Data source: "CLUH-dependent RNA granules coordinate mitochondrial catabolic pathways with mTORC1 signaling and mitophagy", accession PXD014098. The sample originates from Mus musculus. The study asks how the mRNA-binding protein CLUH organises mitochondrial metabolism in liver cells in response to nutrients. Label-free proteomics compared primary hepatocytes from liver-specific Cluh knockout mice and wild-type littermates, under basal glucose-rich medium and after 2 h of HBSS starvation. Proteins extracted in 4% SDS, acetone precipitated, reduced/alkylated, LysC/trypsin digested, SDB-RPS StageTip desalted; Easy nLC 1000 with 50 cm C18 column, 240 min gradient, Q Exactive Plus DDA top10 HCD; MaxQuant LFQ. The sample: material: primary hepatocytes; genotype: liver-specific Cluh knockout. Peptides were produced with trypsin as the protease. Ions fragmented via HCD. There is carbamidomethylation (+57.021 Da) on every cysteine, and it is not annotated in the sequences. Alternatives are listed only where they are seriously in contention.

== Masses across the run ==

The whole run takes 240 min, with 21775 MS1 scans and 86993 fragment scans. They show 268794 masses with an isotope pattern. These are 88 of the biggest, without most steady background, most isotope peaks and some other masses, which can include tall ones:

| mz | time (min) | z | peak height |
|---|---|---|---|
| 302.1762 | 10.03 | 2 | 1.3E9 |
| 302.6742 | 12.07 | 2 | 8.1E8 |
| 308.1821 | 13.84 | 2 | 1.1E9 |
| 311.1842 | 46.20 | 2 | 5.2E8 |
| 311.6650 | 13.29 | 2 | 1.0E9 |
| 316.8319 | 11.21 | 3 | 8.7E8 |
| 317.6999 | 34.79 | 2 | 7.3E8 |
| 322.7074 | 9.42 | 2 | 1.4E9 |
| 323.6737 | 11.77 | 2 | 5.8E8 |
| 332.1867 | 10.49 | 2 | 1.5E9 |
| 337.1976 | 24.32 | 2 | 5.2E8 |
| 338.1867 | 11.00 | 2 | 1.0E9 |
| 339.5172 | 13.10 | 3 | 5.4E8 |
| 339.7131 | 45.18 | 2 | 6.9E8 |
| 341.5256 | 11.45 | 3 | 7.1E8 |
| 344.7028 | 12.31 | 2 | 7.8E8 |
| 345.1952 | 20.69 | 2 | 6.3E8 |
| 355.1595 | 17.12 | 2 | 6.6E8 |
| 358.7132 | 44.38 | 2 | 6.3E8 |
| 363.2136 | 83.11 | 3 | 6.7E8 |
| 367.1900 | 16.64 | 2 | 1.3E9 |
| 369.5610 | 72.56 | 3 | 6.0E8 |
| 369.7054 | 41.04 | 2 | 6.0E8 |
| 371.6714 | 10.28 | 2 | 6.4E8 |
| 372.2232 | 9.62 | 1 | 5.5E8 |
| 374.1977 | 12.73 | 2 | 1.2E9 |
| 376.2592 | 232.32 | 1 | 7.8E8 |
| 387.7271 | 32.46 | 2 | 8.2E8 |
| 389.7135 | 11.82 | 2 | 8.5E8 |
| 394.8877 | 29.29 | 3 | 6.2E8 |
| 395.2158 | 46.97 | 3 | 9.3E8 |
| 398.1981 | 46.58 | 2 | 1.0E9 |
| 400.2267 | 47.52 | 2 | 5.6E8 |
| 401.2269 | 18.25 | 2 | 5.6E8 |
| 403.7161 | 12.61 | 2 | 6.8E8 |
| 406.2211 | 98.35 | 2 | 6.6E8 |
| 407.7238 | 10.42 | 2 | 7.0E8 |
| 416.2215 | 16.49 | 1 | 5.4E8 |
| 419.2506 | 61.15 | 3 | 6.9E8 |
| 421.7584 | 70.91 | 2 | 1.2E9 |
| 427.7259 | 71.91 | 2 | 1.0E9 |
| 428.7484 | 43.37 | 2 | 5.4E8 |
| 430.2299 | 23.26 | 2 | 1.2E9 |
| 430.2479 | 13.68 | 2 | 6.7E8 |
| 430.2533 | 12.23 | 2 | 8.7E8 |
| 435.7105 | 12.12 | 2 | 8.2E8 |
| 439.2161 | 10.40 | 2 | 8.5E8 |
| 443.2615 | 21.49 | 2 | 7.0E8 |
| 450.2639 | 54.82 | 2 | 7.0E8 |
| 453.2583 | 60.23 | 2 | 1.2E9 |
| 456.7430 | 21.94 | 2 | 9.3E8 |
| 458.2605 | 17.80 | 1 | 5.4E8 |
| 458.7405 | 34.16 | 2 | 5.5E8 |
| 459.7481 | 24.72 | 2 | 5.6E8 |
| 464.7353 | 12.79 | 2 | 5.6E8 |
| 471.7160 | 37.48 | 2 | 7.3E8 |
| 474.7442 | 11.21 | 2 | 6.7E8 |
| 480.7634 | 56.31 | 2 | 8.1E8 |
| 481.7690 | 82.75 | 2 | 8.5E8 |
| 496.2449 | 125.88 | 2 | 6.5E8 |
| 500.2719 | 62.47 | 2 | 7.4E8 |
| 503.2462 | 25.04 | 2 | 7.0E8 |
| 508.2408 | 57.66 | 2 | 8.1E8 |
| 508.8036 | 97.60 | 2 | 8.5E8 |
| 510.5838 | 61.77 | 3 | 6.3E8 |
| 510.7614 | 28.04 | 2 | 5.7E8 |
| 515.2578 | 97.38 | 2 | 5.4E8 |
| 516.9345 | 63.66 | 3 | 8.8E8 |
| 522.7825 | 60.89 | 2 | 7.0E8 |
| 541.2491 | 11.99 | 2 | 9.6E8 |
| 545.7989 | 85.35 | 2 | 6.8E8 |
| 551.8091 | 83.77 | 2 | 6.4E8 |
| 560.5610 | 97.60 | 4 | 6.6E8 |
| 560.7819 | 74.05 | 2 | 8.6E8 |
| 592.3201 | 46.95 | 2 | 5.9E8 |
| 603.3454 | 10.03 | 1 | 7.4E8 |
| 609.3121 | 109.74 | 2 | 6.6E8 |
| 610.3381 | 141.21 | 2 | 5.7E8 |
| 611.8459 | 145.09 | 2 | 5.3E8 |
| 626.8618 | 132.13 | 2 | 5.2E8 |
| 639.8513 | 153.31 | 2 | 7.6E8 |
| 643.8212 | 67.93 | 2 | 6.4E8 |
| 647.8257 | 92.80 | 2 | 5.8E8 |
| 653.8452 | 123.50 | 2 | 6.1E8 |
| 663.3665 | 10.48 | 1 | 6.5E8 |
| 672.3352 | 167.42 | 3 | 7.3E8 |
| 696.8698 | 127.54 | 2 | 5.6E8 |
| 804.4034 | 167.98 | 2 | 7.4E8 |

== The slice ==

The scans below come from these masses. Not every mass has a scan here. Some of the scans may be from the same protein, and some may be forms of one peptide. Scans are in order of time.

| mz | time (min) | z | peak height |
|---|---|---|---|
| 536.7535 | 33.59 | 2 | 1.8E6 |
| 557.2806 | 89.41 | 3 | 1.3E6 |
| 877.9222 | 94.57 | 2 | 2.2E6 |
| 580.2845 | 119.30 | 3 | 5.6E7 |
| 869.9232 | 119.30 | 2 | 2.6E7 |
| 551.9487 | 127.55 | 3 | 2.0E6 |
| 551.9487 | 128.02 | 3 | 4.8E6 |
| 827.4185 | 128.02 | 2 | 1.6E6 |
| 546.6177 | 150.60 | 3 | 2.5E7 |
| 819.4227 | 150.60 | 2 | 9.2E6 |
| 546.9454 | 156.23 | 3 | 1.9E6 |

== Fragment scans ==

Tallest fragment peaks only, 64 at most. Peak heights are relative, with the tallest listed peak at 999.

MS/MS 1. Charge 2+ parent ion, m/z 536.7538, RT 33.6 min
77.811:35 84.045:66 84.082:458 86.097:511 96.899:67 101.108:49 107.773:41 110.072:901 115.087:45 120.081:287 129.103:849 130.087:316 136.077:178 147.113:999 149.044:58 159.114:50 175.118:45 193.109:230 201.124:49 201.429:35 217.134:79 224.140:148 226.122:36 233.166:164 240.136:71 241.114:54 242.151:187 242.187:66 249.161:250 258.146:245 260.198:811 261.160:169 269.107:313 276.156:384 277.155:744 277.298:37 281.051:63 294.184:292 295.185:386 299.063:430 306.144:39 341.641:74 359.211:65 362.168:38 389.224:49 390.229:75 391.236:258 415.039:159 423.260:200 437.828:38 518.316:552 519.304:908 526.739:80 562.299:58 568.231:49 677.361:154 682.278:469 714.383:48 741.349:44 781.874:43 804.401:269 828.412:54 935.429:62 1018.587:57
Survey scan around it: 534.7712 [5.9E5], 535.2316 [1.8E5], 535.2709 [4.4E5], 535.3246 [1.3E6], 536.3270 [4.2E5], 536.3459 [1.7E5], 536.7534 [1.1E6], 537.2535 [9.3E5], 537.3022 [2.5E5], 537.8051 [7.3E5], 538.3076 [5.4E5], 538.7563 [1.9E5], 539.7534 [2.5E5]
Suggested sequence: HMNQGNPFK
Assignment confidence: high, 99%
Labelled peaks: 84.05 (imm(Q-NH3)), 84.08 (imm(K-NH3)), 101.11 (imm(K)), 110.07 (imm(H)), 120.08 (imm(F)), 129.10 (y1-H2O), 130.09 (y1-NH3), 147.11 (y1), 241.11 (a2), 269.11 (b2), 277.16 (y2-NH3), 294.18 (y2), 341.64 (b6^2), 391.24 (y3), 562.30 (y5), 568.23 (b5), 682.28 (b6), 804.40 (y7), 935.43 (y8)

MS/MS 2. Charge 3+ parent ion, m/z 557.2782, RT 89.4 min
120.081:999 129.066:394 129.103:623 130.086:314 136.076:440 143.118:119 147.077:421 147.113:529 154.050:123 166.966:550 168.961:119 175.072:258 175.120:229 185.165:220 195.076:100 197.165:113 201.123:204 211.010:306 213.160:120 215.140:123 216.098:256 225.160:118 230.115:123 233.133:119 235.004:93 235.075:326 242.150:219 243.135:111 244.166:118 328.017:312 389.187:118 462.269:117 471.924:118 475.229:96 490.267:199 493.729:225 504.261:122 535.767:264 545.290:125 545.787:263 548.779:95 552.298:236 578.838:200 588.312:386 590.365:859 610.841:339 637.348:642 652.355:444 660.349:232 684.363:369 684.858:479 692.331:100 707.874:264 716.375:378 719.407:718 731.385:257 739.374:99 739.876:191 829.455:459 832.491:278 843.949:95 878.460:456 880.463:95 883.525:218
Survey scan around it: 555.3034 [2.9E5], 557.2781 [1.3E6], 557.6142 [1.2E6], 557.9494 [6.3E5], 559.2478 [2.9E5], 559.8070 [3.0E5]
Suggested sequence: SSQM[+15.9949]LQM[+15.9949]LESSLRK
Assignment confidence: high, 99%
Labelled peaks: 129.10 (y1-H2O), 130.09 (y1-NH3), 147.08 (a2), 147.11 (y1), 175.07 (b2), 389.19 (QM[+15.9949]L internal), 490.27 (y8^2), 545.29 (y9-H2O^2), 545.79 (y9-NH3^2), 578.84 (y10-CH4SO^2), 590.37 (y5), 610.84 (y10^2), 652.36 (y11-CH4SO^2), 684.36 (y11^2), 684.86 (y11^2 13C), 719.41 (y6), 739.37 (y12-H2O^2), 739.88 (y12-NH3^2), 832.49 (y7)

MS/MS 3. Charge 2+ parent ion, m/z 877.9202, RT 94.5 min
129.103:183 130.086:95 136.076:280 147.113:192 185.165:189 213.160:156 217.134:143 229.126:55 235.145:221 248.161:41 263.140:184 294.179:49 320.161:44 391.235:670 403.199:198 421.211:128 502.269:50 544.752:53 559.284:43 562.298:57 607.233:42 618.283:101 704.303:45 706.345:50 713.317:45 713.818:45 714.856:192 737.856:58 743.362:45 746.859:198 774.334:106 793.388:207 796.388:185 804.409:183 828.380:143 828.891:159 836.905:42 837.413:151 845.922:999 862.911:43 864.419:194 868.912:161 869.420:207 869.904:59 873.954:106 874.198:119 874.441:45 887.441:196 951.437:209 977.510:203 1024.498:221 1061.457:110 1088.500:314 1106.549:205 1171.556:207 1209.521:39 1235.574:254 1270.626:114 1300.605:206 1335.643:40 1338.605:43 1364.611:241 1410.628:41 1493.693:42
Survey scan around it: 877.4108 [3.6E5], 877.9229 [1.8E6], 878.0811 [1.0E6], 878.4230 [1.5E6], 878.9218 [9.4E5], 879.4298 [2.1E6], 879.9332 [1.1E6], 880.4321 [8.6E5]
Compared with scan 1, this peptide measures about 682.33 Da heavier. Recurring here: scan 1's y1, y2, y3 and y5. Shifted by that mass: that scan's b2 to 951.44 (b8 here), b6 to 1364.61 (b12 here).
Suggested sequence: VYGTVFHM[+15.9949]NQGNPFK
Assignment confidence: high, 99%
Labelled peaks: 129.10 (y1-H2O), 130.09 (y1-NH3), 136.08 (imm(Y)), 147.11 (y1), 235.15 (a2), 263.14 (b2), 294.18 (y2), 320.16 (b3), 391.24 (y3), 403.20 (b4-H2O), 421.21 (b4), 502.27 (b5-H2O), 544.75 (y9^2), 562.30 (y5), 618.28 (y10^2), 714.86 (y13-CH4SO^2), 737.86 (y13-H2O^2), 746.86 (y13^2), 796.39 (y14-CH4SO^2), 804.41 (b7), 828.38 (y14^2), 845.92 (parent-CH4SO^2), 868.91 (parent-H2O^2), 869.42 (parent-NH3^2), 887.44 (y8-CH4SO), 951.44 (b8), 1024.50 (y9-CH4SO), 1088.50 (y9), 1235.57 (y10), 1300.61 (b12-CH4SO), 1364.61 (b12)

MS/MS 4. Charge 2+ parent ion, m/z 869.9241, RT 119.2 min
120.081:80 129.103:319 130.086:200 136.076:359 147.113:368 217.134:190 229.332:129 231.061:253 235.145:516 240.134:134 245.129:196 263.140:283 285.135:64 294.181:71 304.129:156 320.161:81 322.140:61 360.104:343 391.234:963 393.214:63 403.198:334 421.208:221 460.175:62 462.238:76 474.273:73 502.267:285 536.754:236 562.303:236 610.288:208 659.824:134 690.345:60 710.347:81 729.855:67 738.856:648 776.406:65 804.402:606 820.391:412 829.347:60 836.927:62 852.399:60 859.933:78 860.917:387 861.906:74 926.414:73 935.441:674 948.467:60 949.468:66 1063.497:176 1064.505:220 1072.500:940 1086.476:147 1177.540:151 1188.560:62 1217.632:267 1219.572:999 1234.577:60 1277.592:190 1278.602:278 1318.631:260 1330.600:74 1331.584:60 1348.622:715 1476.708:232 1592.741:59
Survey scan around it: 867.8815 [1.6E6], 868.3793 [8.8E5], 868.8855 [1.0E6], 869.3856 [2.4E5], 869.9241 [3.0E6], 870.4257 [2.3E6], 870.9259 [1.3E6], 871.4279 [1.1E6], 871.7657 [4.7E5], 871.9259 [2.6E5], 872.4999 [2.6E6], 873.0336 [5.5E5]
Compared with scan 3, the neutral mass is about 15.99 Da lighter. Recurring here: that scan's b2, b3, b4, b7, y1, y2, y3 and y5. Moved by the same mass, divided by the ion's charge: scan 3's b8 to 935.44, b12 to 1348.62, y9 to 1072.50, y9^2 to 536.75, y10 to 1219.57.
Suggested sequence: VYGTVFHMNQGNPFK
Assignment confidence: high, 99%
Labelled peaks: 120.08 (imm(F)), 129.10 (y1-H2O), 130.09 (y1-NH3), 136.08 (imm(Y)), 147.11 (y1), 235.15 (a2), 245.13 (b2-H2O), 263.14 (b2), 285.14 (FH internal), 294.18 (y2), 304.13 (YGT-H2O internal), 320.16 (b3), 322.14 (YGT internal), 391.23 (y3), 393.21 (a4), 403.20 (b4-H2O), 421.21 (b4), 502.27 (b5-H2O), 536.75 (y9^2), 562.30 (y5), 610.29 (y10^2), 659.82 (y11^2), 710.35 (y12^2), 729.86 (y13-H2O^2), 738.86 (y13^2), 776.41 (a7), 804.40 (b7), 820.39 (y14^2), 860.92 (parent-H2O^2), 935.44 (b8), 1072.50 (y9), 1177.54 (b10), 1219.57 (y10), 1234.58 (b11), 1318.63 (y11), 1330.60 (b12-H2O), 1331.58 (b12-NH3), 1348.62 (b12), 1476.71 (y13), 1592.74 (b14)

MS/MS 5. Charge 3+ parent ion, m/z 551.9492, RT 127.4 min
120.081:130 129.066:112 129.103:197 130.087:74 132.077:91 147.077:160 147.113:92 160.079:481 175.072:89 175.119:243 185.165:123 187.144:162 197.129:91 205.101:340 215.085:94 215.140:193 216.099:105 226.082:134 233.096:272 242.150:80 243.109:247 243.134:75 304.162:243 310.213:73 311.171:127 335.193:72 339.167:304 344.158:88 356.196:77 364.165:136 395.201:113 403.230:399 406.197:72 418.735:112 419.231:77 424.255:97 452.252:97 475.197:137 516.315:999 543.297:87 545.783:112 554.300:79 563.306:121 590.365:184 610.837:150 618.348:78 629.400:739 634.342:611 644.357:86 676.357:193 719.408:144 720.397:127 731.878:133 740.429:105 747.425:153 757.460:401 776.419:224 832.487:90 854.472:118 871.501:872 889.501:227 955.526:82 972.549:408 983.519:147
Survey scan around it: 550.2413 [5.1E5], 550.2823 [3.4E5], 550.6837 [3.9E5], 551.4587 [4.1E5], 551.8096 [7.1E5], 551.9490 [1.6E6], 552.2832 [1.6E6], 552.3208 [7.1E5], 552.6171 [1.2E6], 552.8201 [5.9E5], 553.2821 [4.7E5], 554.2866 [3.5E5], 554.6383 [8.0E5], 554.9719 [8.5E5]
Compared with scan 2, this peptide measures about 15.99 Da lighter. Recurring here: that scan's b2, y1, y5, y6, y7 and y10^2. Moved by the same mass, divided by the ion's charge: scan 2's y11^2 to 676.36.
Suggested sequence: SSQMLQM[+15.9949]LESSLRK
Assignment confidence: fairly high, 90%
Labelled peaks: 129.10 (y1-H2O), 130.09 (y1-NH3), 147.08 (a2), 147.11 (y1), 175.07 (b2), 545.78 (y9-NH3^2), 554.30 (y9^2), 590.37 (y5), 610.84 (y10^2), 644.36 (y11-CH4SO^2), 676.36 (y11^2), 719.41 (y6), 731.88 (y12-NH3^2), 832.49 (y7)

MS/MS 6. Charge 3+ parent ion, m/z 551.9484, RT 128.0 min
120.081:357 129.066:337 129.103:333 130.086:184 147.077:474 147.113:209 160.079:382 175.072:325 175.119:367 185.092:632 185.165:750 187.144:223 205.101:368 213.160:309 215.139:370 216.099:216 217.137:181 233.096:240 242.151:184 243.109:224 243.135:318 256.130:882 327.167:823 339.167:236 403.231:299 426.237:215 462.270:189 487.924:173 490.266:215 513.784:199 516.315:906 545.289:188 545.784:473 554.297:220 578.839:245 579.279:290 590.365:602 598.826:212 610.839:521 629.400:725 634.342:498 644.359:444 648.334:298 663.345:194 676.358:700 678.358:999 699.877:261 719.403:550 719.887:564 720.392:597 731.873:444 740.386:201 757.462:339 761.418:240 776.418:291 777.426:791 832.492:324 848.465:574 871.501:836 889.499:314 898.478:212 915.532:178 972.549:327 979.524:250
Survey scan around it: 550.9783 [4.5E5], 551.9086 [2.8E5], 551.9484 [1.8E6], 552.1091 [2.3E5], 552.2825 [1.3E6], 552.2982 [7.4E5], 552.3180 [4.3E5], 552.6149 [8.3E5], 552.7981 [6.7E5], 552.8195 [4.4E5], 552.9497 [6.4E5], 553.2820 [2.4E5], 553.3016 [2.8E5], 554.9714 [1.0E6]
The same precursor as scan 5. The peaks in common include that scan's b2, y1, y5, y6, y7, y9^2, y10^2 and y11^2.
Suggested sequence: SSQMLQM[+15.9949]LESSLRK
Assignment confidence: high, 99%
Labelled peaks: 129.10 (y1-H2O), 130.09 (y1-NH3), 147.08 (a2), 147.11 (y1), 175.07 (b2), 490.27 (y8^2), 545.29 (y9-H2O^2), 545.78 (y9-NH3^2), 554.30 (y9^2), 578.84 (y10-CH4SO^2), 590.37 (y5), 610.84 (y10^2), 644.36 (y11-CH4SO^2), 676.36 (y11^2), 719.40 (y6), 731.87 (y12-NH3^2), 740.39 (y12^2), 832.49 (y7), 915.53 (y8-CH4SO), 979.52 (y8)
Probably co-isolated: LVLEVAQHLGESTVR, charge 3, m/z 550.98; its peaks: 175.12 (y1), 213.16 (b2), 462.27 (y4), 648.33 (y6), 761.42 (y7), 898.48 (y8)

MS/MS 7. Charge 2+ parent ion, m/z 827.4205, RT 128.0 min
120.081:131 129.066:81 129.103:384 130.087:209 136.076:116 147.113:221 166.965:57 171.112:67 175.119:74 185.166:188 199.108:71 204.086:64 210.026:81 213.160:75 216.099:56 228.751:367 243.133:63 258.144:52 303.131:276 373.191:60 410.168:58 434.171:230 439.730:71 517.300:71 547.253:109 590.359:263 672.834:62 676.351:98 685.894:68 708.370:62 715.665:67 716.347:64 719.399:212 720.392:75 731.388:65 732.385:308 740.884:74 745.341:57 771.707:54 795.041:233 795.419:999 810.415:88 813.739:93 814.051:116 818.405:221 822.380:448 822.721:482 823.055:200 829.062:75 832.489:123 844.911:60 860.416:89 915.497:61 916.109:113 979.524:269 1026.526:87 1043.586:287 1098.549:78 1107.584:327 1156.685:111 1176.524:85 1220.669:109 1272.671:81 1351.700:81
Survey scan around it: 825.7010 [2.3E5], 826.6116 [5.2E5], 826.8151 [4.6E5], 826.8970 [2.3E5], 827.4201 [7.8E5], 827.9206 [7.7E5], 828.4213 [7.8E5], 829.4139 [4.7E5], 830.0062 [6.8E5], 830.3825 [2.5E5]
The same neutral mass as scan 5, in a different charge state. The peaks in common include that scan's y1, y5, y6, y7 and y11^2.
Suggested sequence: SSQMLQM[+15.9949]LESSLRK
Assignment confidence: high, 99%
Labelled peaks: 129.10 (y1-H2O), 130.09 (y1-NH3), 147.11 (y1), 303.13 (b3), 373.19 (QML internal), 434.17 (b4), 547.25 (b5), 590.36 (y5), 676.35 (y11^2), 719.40 (y6), 731.39 (y12-H2O^2), 795.42 (parent-CH4SO^2), 818.41 (parent-H2O^2), 832.49 (y7), 979.52 (y8), 1043.59 (y9-CH4SO), 1107.58 (y9), 1220.67 (y10), 1351.70 (y11)

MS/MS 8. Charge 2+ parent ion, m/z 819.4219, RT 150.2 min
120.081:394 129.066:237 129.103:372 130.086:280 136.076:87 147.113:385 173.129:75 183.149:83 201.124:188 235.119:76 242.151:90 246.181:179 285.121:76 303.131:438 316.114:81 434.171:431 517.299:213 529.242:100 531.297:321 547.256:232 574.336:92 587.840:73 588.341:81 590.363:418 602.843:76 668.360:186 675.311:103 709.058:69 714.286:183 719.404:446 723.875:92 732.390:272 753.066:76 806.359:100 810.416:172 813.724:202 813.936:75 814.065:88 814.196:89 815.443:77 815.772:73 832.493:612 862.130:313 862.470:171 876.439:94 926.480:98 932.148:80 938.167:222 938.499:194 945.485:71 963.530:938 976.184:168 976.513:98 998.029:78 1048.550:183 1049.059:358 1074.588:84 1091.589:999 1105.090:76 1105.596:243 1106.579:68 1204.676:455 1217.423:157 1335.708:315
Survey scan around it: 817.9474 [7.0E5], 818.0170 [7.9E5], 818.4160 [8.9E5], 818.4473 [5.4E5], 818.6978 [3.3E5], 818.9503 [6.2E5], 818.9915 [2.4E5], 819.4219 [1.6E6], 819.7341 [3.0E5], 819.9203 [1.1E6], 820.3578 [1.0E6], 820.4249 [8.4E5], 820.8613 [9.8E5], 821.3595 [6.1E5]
Relative to scan 6, this peptide measures about 15.99 Da lighter. Shared peaks include scan 6's y1, y5, y6 and y7. Shifted by that mass, divided by the ion's charge: scan 6's y8 to 963.53, y10^2 to 602.84, y11^2 to 668.36, y12^2 to 732.39.
Suggested sequence: SSQMLQMLESSLRK
Assignment confidence: high, 99%
Labelled peaks: 129.10 (y1-H2O), 130.09 (y1-NH3), 147.11 (y1), 173.13 (SL-CO internal), 201.12 (SL internal), 242.15 (LQ internal), 285.12 (b3-H2O), 303.13 (b3), 434.17 (b4), 529.24 (b5-H2O), 547.26 (b5), 590.36 (y5), 602.84 (y10^2), 668.36 (y11^2), 675.31 (b6), 719.40 (y6), 723.88 (y12-NH3^2), 732.39 (y12^2), 806.36 (b7), 810.42 (parent-H2O^2), 832.49 (y7), 963.53 (y8), 1091.59 (y9), 1204.68 (y10), 1335.71 (y11)

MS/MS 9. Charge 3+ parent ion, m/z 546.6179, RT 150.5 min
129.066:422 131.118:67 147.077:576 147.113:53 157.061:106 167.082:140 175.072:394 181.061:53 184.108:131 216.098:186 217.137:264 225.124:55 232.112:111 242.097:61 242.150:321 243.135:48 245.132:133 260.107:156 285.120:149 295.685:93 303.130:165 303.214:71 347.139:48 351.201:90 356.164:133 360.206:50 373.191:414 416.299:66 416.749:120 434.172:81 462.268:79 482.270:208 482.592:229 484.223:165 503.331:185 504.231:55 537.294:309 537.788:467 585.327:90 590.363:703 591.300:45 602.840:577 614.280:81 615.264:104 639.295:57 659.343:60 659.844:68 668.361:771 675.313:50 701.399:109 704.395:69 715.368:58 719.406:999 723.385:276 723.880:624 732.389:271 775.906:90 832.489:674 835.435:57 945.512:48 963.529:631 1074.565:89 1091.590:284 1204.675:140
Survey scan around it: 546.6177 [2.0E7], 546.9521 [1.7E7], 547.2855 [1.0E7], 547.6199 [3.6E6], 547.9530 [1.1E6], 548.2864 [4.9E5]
The same neutral mass as scan 8, at another charge and at about the same time. Shared peaks include scan 8's y6, y7, y8, y9, y10, y10^2, y11^2 and y12^2.
Suggested sequence: SSQMLQMLESSLRK
Assignment confidence: high, 99%
Labelled peaks: 147.08 (a2), 147.11 (y1), 157.06 (b2-H2O), 175.07 (b2), 216.10 (SQ internal), 217.14 (ML-CO internal), 225.12 (LE-H2O internal), 232.11 (QM-CO internal), 242.15 (LQ internal), 243.14 (LE internal), 245.13 (ML internal), 260.11 (QM internal), 285.12 (b3-H2O), 295.69 (y5^2), 303.13 (b3), 303.21 (y2), 347.14 (SQM internal), 351.20 (y6-H2O^2), 360.21 (y6^2), 373.19 (QML internal), 416.30 (y3), 416.75 (y7^2), 434.17 (b4), 482.27 (y8^2), 503.33 (y4), 504.23 (MLQM internal), 537.29 (y9-H2O^2), 537.79 (y9-NH3^2), 590.36 (y5), 602.84 (y10^2), 659.84 (y11-NH3^2), 668.36 (y11^2), 675.31 (b6), 701.40 (y6-H2O), 719.41 (y6), 723.39 (y12-H2O^2), 723.88 (y12-NH3^2), 732.39 (y12^2), 775.91 (y13^2), 832.49 (y7), 945.51 (y8-H2O), 963.53 (y8), 1074.57 (y9-NH3), 1091.59 (y9), 1204.68 (y10)

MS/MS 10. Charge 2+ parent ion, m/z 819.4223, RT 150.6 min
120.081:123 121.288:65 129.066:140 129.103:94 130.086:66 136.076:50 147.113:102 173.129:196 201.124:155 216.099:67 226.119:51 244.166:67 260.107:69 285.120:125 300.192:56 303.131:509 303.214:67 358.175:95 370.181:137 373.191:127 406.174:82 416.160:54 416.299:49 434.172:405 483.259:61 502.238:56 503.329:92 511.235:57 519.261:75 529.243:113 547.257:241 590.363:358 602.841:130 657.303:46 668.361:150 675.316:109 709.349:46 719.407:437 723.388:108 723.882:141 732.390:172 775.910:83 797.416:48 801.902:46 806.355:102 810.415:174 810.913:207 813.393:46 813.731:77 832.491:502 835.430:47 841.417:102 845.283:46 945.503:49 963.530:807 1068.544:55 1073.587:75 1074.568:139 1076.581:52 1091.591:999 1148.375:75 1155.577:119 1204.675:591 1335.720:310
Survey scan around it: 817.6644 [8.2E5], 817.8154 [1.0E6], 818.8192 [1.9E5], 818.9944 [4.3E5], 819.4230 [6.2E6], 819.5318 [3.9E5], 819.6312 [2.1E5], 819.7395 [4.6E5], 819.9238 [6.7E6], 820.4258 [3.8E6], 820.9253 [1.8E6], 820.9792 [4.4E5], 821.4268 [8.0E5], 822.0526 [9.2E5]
Same precursor as scan 8 and at about the same time. Shared peaks include that scan's y7, y8, y9, y10, y10^2, y11, y11^2 and y12^2.
Suggested sequence: SSQMLQMLESSLRK
Assignment confidence: high, 99%
Labelled peaks: 129.10 (y1-H2O), 130.09 (y1-NH3), 147.11 (y1), 173.13 (SL-CO internal), 201.12 (SL internal), 216.10 (SQ internal), 260.11 (QM internal), 285.12 (b3-H2O), 303.13 (b3), 303.21 (y2), 373.19 (QML internal), 406.17 (a4), 416.16 (b4-H2O), 416.30 (y3), 434.17 (b4), 502.24 (QMLE internal), 503.33 (y4), 519.26 (a5), 529.24 (b5-H2O), 547.26 (b5), 590.36 (y5), 602.84 (y10^2), 657.30 (b6-H2O), 668.36 (y11^2), 675.32 (b6), 719.41 (y6), 723.39 (y12-H2O^2), 723.88 (y12-NH3^2), 732.39 (y12^2), 775.91 (y13^2), 806.36 (b7), 810.42 (parent-H2O^2), 810.91 (parent-NH3^2), 832.49 (y7), 963.53 (y8), 1073.59 (y9-H2O), 1074.57 (y9-NH3), 1091.59 (y9), 1204.68 (y10), 1335.72 (y11)

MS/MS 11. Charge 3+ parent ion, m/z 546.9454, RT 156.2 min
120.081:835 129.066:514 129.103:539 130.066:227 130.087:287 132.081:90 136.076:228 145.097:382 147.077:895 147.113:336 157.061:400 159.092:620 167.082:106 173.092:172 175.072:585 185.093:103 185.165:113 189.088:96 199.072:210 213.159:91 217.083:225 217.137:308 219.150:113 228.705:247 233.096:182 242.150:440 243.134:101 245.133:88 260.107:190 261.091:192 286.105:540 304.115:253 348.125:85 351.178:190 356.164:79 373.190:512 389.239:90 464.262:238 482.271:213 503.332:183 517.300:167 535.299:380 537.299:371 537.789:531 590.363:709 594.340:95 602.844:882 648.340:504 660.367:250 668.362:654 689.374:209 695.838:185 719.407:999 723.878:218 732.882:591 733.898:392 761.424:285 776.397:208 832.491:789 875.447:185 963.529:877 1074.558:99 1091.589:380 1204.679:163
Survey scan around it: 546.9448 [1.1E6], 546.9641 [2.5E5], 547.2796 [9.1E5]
Compared with scan 9, this peptide measures about 0.98 Da heavier. Shared peaks include scan 9's y6, y7, y8, y8^2, y9, y10, y10^2 and y11^2. Shifted by that mass, divided by the ion's charge: that scan's b3 to 304.12, y12^2 to 732.88, y13^2 to 776.40.
Suggested sequence: SSQ[+0.9840]MLQMLESSLRK
Assignment confidence: high, 99%
Labelled peaks: 129.10 (y1-H2O), 130.09 (y1-NH3), 147.08 (a2), 147.11 (y1), 157.06 (b2-H2O), 175.07 (b2), 189.09 (SQ[+0.9840]-CO internal), 199.07 (SQ[+0.9840]-H2O internal), 217.08 (SQ[+0.9840] internal), 217.14 (ML-CO internal), 233.10 (Q[+0.9840]M-CO internal), 242.15 (LQ internal), 243.13 (LE internal), 245.13 (ML internal), 260.11 (QM internal), 261.09 (Q[+0.9840]M internal), 286.11 (b3-H2O), 304.12 (b3), 348.13 (SQ[+0.9840]M internal), 373.19 (MLQ internal), 482.27 (y8^2), 503.33 (y4), 537.30 (y9-H2O^2), 537.79 (y9-NH3^2), 590.36 (y5), 602.84 (y10^2), 668.36 (y11^2), 719.41 (y6), 723.88 (y12-H2O^2), 732.88 (y12^2), 776.40 (y13^2), 832.49 (y7), 963.53 (y8), 1074.56 (y9-NH3), 1091.59 (y9), 1204.68 (y10)

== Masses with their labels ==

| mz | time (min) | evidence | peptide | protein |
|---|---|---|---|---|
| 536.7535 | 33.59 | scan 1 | HMNQGNPFK | Gm4952 |
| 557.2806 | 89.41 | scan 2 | SSQM[+15.9949]LQM[+15.9949]LESSLRK | Gm4952 |
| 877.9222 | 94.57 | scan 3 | VYGTVFHM[+15.9949]NQGNPFK | Gm4952 |
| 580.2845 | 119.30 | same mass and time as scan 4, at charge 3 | VYGTVFHMNQGNPFK | Gm4952 |
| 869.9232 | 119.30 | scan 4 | VYGTVFHMNQGNPFK | Gm4952 |
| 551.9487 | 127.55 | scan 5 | SSQMLQM[+15.9949]LESSLRK | Gm4952 |
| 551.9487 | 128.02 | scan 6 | SSQMLQM[+15.9949]LESSLRK | Gm4952 |
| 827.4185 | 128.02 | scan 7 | SSQMLQM[+15.9949]LESSLRK | Gm4952 |
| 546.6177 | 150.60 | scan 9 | SSQMLQMLESSLRK | Gm4952 |
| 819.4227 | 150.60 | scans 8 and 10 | SSQMLQMLESSLRK | Gm4952 |
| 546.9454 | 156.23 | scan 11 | SSQ[+0.9840]MLQMLESSLRK | Gm4952 |

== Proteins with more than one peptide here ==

- Scans 1, 2, 3, 4, 5, 6, 7, 8, 9, 10 and 11: 3 peptides of Glycine N-acyltransferase-like protein (Gm4952, Q5FW57). These scans cover residues 6-19 and 27-41 of its 296 residues.